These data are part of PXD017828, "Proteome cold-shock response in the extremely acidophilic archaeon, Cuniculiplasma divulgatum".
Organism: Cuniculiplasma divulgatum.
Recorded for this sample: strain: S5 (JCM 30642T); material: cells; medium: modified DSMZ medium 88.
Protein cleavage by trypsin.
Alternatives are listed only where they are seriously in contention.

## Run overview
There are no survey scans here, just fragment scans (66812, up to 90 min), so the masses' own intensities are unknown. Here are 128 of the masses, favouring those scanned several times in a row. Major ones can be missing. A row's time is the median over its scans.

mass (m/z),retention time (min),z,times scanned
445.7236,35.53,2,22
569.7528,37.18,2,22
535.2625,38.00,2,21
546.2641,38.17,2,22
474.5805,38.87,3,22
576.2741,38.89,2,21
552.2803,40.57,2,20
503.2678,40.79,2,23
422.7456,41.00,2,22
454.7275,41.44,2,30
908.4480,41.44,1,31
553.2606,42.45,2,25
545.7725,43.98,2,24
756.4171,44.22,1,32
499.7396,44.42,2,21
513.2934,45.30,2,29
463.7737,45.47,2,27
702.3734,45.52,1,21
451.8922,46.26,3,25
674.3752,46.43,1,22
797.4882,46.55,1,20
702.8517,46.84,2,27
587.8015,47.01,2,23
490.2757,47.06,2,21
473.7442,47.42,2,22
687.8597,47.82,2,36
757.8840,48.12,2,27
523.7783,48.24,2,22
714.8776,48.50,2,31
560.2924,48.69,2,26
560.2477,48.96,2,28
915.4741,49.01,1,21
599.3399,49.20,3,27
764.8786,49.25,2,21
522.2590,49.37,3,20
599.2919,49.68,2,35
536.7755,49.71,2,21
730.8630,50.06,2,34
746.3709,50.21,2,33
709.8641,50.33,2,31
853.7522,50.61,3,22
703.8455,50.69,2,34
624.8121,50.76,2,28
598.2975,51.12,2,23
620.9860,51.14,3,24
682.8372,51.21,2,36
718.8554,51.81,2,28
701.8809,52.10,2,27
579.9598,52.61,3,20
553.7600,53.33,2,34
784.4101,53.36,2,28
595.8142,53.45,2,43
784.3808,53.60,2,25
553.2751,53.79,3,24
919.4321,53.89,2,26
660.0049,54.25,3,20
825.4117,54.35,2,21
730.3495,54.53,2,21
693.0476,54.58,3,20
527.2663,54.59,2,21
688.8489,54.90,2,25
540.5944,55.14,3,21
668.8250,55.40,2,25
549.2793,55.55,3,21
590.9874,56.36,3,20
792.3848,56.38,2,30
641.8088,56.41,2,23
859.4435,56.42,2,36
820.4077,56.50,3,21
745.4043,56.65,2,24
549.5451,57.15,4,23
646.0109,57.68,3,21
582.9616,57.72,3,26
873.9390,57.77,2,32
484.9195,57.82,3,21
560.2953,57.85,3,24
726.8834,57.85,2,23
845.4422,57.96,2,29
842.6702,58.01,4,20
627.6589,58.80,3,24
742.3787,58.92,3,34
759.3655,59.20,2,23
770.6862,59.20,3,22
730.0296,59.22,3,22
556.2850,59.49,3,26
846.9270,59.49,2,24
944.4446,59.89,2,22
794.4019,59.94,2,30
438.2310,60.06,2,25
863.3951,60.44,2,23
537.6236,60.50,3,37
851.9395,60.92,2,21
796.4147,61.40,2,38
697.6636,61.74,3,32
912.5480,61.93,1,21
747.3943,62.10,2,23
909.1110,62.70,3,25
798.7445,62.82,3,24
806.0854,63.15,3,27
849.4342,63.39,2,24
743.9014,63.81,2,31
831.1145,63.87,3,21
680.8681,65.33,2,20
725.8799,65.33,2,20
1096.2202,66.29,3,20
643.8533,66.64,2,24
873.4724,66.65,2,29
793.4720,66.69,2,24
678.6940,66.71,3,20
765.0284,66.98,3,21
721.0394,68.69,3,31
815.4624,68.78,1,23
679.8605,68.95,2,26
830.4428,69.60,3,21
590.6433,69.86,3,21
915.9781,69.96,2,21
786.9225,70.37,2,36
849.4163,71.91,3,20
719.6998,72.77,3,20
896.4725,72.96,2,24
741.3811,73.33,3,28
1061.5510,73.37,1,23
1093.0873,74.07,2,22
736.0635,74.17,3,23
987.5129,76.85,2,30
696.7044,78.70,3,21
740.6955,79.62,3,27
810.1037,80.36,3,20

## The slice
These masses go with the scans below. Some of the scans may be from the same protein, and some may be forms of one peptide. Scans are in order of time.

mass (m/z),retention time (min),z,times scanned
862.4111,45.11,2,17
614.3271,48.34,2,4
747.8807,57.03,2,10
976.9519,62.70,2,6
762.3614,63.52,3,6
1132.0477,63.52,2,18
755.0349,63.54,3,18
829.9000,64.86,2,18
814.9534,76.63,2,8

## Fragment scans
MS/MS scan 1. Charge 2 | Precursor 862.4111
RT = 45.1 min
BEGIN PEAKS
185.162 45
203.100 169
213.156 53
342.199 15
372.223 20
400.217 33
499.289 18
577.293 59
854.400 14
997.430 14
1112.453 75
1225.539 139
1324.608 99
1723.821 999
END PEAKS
Putative IDs:
* ATNIVIDNNGEYSEGK: probable, 90%
Explained peaks: a4 (372.223), b4 (400.217), b5 (499.289), y9 (997.430), y10 (1112.453), y11 (1225.539), y12 (1324.608), p (1723.821)

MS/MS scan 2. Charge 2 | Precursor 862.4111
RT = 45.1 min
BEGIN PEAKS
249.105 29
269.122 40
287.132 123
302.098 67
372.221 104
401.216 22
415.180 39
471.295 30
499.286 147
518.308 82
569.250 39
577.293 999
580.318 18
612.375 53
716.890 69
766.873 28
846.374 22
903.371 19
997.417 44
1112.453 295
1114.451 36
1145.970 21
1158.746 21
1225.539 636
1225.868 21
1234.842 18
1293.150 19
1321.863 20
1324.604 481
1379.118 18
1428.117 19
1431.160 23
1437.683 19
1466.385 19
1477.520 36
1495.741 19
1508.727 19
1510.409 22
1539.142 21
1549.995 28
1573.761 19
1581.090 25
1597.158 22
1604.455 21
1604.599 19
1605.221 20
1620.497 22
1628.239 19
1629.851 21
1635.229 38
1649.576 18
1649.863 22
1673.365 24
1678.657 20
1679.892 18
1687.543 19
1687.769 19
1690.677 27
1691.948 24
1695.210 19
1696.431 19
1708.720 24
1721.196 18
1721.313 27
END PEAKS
Same precursor as scan 1 and at about the same time. Recurring here: scan 1's b5, y9, y10, y11 and y12.
Putative IDs:
* ATNIVIDNNGEYSEGK: probable, 90%
Explained peaks: b3-H2O (269.122), b3 (287.132), a5 (471.295), b5 (499.286), b6 (612.375), y9 (997.417), y10 (1112.453), y11 (1225.539), y12 (1324.604), y13 (1437.683)

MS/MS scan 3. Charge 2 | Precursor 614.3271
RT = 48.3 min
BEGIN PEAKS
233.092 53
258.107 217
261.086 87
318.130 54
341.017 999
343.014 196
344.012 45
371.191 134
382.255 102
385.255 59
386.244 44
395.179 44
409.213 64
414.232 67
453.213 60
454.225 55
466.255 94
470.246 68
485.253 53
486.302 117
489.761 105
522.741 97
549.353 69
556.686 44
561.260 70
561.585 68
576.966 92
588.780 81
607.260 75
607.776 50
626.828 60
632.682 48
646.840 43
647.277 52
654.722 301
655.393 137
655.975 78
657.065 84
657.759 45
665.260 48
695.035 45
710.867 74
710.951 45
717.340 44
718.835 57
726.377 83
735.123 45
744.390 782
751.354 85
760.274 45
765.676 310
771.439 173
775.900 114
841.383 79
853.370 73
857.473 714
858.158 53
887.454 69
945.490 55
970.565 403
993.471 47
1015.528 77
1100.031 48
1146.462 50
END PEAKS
Putative IDs:
* EQIIEETPIR: probable, 90%
Explained peaks: b2 (258.107), b3 (371.191), y3 (385.255), y4 (486.302), y6-H2O (726.377), y6 (744.390), y7 (857.473), y8 (970.565)

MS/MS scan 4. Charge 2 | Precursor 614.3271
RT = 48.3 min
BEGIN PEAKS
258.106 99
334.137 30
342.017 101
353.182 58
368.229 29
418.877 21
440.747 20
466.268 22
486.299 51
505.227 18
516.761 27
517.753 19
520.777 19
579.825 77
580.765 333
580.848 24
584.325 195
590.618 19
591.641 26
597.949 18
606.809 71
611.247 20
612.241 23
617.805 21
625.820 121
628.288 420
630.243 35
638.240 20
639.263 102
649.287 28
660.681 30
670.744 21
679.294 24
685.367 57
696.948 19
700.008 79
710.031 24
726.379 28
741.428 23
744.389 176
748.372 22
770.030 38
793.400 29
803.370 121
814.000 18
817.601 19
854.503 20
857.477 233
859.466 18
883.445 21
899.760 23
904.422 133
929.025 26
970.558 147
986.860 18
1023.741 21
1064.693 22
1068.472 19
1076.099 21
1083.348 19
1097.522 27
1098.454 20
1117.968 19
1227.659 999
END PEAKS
The same precursor as scan 3 and at about the same time. The peaks in common include scan 3's b2, y4, y6, y7 and y8.
Putative IDs:
* EQIIEETPIR: probable, 90%
Explained peaks: b2 (258.106), b3-H2O (353.182), y3-NH3 (368.229), b4-H2O (466.268), y4 (486.299), y6-H2O (726.379), y6 (744.389), y7 (857.477), y8 (970.558), p (1227.659)

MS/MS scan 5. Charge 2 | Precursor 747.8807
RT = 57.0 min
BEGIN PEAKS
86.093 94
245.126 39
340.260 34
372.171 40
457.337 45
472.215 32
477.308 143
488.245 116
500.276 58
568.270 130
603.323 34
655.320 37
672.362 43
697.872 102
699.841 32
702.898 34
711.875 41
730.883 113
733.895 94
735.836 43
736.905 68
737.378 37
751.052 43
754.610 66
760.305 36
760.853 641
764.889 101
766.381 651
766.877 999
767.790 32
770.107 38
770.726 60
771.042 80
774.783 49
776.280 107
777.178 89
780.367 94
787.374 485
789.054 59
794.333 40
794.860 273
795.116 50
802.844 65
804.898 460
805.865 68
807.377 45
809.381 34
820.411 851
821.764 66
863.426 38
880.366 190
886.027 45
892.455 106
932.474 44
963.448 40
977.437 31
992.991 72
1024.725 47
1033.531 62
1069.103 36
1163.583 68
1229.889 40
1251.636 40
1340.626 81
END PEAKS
Putative IDs:
* MLSSAIGYAIPTDR: probable, 90%
Explained peaks: b5-H2O (472.215), y4 (488.245), b6 (603.323), y6 (672.362), y8 (892.455), y11 (1163.583)

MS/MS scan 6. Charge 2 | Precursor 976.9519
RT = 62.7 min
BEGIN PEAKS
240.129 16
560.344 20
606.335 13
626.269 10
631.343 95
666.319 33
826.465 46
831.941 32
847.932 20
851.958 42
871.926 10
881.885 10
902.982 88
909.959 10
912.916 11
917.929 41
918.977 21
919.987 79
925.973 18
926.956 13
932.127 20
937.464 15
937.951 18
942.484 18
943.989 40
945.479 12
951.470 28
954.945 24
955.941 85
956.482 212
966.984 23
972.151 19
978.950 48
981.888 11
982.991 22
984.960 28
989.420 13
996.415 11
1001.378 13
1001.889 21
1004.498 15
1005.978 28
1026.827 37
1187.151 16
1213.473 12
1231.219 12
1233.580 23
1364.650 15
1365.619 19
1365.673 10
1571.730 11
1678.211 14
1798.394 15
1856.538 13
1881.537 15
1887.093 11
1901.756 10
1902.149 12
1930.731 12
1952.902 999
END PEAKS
Putative IDs:
* VSSSDIMGSLSMEDEPIR: uncertain, 60%
Explained peaks: y11 (1233.580), p (1952.902)

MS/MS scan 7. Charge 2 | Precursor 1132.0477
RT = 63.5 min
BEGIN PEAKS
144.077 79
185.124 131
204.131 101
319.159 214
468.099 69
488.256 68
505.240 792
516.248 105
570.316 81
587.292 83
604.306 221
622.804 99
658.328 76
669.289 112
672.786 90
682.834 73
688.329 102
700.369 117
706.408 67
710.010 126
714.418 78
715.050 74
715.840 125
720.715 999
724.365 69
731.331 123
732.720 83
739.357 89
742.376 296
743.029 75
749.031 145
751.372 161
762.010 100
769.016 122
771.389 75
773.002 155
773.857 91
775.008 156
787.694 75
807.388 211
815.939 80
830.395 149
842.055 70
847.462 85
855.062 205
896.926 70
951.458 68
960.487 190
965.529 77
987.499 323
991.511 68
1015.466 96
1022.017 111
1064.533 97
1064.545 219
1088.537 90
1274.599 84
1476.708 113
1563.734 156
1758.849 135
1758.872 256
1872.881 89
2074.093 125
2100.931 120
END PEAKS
Putative IDs:
* LAAEMLASTTGEQDQLVWDGK: secure, 99%
Explained peaks: y2 (204.131), y3 (319.159), a5 (488.256), y4 (505.240), b5 (516.248), y5-NH3 (587.292), y5 (604.306), y12++ (688.329), b7 (700.369), y14-NH3++ (773.857), y8 (960.487), y9 (1088.537), y11 (1274.599), y13 (1476.708), y14 (1563.734), b17 (1758.849)

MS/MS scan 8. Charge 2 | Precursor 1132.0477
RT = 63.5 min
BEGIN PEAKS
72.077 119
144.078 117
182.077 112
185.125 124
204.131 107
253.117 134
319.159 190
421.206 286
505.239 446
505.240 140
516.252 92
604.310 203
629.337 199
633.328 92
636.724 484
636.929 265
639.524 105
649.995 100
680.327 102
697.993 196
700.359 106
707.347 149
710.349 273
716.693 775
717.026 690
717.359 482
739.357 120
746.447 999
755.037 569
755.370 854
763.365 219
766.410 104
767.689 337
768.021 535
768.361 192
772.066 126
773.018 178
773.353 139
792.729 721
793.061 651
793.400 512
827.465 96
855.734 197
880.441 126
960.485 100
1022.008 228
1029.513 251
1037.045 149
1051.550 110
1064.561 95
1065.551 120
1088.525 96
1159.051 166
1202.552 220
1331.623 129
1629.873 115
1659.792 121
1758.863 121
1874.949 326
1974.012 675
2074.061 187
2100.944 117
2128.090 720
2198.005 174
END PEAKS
The same precursor as scan 7 and at about the same time. Recurring here: that scan's b7, b17, y2, y3, y4, y5, y8 and y9.
Putative IDs:
* LAAEMLASTTGEQDQLVWDGK: probable, 90%
Explained peaks: b2 (185.125), y2 (204.131), y3 (319.159), y4 (505.240), b5 (516.252), y5 (604.310), b6 (629.337), b7 (700.359), y14-H2O++ (773.353), y8 (960.485), y9 (1088.525), b16 (1659.792), b17 (1758.863)

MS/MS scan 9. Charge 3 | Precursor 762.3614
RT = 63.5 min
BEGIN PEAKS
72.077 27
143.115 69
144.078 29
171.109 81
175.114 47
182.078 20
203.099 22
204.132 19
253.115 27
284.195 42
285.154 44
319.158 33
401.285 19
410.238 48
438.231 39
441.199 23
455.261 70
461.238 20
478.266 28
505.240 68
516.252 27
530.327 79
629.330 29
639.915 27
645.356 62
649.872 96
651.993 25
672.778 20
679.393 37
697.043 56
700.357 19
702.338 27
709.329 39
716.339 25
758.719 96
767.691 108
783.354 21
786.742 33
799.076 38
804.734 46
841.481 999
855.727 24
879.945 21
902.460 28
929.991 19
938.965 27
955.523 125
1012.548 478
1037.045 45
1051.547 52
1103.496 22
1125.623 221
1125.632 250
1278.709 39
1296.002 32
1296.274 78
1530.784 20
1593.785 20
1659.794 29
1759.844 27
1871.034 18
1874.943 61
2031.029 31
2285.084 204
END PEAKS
Putative IDs:
* LAAEMLASTTGEQDQLVWDGK + a sodium ion in place of a proton (+21.982 Da) (site open): uncertain, 40%
Explained peaks: y2 (204.132), y3 (319.158), y4 (505.240), b5 (516.252), b6 (629.330), b7 (700.357)

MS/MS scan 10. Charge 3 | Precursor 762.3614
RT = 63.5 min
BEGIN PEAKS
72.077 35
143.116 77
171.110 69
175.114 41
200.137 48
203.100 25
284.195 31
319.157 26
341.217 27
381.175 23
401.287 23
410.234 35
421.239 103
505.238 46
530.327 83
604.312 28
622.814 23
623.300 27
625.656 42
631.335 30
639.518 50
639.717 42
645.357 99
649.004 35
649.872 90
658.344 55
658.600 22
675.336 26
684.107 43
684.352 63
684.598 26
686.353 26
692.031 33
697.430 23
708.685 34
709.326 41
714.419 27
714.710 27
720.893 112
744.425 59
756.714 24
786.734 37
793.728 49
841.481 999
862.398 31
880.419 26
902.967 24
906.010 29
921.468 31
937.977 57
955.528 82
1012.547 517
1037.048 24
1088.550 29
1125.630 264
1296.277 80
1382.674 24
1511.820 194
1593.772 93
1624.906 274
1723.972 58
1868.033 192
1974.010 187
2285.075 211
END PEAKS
Putative IDs:
* LAAEMLASTTGEQDQLVWDGK and a sodium ion in place of a proton (+21.982 Da), position not fixed by the fragments: uncertain, 40%
Explained peaks: y3 (319.157), y4 (505.238), y5 (604.312), y9 (1088.550), p (2285.075)

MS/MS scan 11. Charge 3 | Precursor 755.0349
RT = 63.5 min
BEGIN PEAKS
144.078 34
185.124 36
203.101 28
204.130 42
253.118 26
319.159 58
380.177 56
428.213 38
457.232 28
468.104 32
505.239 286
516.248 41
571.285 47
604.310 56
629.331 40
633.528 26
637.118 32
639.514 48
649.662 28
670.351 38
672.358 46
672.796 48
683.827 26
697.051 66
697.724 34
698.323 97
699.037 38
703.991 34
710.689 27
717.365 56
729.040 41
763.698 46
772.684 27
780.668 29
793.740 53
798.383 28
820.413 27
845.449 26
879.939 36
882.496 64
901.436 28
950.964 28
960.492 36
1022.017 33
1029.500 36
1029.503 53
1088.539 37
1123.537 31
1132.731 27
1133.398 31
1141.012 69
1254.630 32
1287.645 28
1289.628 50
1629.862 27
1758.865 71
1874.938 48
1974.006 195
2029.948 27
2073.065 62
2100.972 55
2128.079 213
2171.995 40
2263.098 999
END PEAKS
The same neutral mass as scan 7, in a different charge state and at about the same time. Shared peaks include that scan's b5, b17, y2, y3, y4, y5, y8 and y9.
Putative IDs:
* LAAEMLASTTGEQDQLVWDGK: probable, 90%
Explained peaks: y2 (204.130), y3 (319.159), y4 (505.239), b5 (516.248), y5 (604.310), b6 (629.331), y7 (845.449), y8 (960.492), y9 (1088.539), b17 (1758.865), p (2263.098)

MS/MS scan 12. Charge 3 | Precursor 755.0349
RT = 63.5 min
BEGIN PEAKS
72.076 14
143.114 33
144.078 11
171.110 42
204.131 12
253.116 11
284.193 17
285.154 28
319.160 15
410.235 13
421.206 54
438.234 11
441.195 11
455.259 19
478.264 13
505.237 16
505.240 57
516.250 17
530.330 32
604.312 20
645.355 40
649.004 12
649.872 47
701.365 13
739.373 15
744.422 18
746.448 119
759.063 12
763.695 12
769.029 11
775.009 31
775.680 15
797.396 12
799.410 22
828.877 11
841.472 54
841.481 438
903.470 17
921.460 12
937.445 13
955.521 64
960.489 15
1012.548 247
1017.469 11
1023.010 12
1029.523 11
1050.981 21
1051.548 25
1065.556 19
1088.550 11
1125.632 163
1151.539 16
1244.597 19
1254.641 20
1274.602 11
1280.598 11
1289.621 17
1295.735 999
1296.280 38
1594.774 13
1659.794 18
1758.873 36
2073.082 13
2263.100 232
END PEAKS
Same precursor as scan 11 and at about the same time. Recurring here: scan 11's b5, b17, y2, y3, y4, y5, y8 and y9.
Putative IDs:
* LAAEMLASTTGEQDQLVWDGK: probable, 90%
Explained peaks: y2 (204.131), y3 (319.160), y4 (505.240), b5 (516.250), y5 (604.312), y8 (960.489), y9 (1088.550), y11 (1274.602), b16 (1659.794), b17 (1758.873), p (2263.100)

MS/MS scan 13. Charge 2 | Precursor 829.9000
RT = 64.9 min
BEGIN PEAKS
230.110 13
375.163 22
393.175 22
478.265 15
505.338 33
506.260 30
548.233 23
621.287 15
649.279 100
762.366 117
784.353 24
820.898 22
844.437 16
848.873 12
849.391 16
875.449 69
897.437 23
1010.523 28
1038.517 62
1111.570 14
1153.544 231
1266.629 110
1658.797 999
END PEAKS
Putative IDs:
* GATYIDYLITDEER: secure, 99%
Explained peaks: b3 (230.110), b4-H2O (375.163), b4 (393.175), a5 (478.265), b5 (506.260), y4 (548.233), b6 (621.287), y5 (649.279), y6 (762.366), b7 (784.353), p-H2O++ (820.898), y7 (875.449), b8 (897.437), b9 (1010.523), y8 (1038.517), b10 (1111.570), y9 (1153.544), y10 (1266.629), p (1658.797)

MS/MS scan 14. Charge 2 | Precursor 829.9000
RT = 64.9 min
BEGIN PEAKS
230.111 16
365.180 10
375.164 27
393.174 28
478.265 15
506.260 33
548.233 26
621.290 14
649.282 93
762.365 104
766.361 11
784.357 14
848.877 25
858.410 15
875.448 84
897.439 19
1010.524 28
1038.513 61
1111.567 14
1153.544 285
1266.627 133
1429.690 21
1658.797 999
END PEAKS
Same precursor as scan 13 and at about the same time. Recurring here: that scan's b10, y4, y5, y6, y7, y8, y9 and y10.
Putative IDs:
* GATYIDYLITDEER: secure, 99%
Explained peaks: b4-H2O (375.164), b4 (393.174), a5 (478.265), b5 (506.260), y4 (548.233), b6 (621.290), y5 (649.282), y6 (762.365), b7 (784.357), y7 (875.448), b8 (897.439), b9 (1010.524), y8 (1038.513), b10 (1111.567), y9 (1153.544), y10 (1266.627), y11 (1429.690), p (1658.797)

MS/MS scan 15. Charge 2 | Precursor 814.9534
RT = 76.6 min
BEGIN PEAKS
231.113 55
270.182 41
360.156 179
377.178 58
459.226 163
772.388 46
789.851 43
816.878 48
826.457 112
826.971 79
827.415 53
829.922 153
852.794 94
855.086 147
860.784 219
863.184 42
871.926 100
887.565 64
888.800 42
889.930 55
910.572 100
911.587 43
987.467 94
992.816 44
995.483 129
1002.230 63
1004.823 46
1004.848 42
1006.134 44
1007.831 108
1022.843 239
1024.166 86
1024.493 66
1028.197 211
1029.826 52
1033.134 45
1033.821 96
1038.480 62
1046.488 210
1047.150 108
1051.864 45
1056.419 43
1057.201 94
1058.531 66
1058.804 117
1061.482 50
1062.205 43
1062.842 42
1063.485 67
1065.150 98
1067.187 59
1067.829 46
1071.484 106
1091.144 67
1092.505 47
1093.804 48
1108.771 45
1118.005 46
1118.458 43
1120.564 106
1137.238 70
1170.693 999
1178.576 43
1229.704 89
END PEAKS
Putative IDs:
* MVEVPYPLVDIVVR: probable, 90%
Explained peaks: b2 (231.113), b3 (360.156), b4 (459.226), y8 (910.572), y10 (1170.693)

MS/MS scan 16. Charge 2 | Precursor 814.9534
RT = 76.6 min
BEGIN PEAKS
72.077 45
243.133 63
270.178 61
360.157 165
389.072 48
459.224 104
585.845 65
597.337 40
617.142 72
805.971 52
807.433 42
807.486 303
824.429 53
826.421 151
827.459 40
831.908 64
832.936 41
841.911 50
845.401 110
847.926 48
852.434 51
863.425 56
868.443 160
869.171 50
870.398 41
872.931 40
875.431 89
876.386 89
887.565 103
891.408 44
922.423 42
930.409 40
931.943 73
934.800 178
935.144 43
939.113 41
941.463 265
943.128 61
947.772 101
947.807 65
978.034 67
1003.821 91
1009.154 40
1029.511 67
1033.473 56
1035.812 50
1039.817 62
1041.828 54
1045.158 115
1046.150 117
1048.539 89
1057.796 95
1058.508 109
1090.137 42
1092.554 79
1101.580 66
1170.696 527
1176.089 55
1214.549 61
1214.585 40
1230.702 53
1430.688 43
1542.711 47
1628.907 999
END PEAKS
The same precursor as scan 15 and at about the same time. The peaks in common include scan 15's b3, b4 and y10.
Putative IDs:
* MVEVPYPLVDIVVR: uncertain, 60%
Explained peaks: b3 (360.157), b4 (459.224), y10++ (585.845), y10 (1170.696), p (1628.907)

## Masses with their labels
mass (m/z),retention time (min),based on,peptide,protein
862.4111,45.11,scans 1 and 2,ATNIVIDNNGEYSEGK,Sulfide:quinone oxidoreductase (A0A1N5VJ58)
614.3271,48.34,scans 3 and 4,EQIIEETPIR,a variant or close relative of Xaa-Pro dipeptidase (A0A1R4A6H2)
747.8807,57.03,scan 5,MLSSAIGYAIPTDR,pdaD
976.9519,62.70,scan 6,VSSSDIMGSLSMEDEPIR (uncertain),"Coenzyme A transferase (A0A1R4A7I1), if the peptide is right"
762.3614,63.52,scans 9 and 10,"LAAEMLASTTGEQDQLVWDGK plus a sodium ion in place of a proton (+21.982 Da), site not determined (only a guess)","pdaD, if the peptide is right"
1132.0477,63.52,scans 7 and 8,LAAEMLASTTGEQDQLVWDGK,pdaD
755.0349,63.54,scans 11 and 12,LAAEMLASTTGEQDQLVWDGK,pdaD
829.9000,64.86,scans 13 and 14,GATYIDYLITDEER,Sulfide:quinone oxidoreductase (A0A1N5VJ58)
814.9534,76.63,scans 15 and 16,MVEVPYPLVDIVVR,Coenzyme A transferase (A0A1R4A7I1)

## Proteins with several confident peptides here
- Scans 1, 2, 13 and 14: 2 peptides of Sulfide:quinone oxidoreductase (CPM_1392, A0A1N5VJ58). These scans cover residues 327-356 of its 381 residues.
- Scans 5, 7, 8, 11 and 12: 2 peptides of Pyruvoyl-dependent arginine decarboxylase (pdaD, A0A1N5VDA2). These scans cover residues 83-96 and 122-142 of its 182 residues. Scans 9 and 10 may belong here too.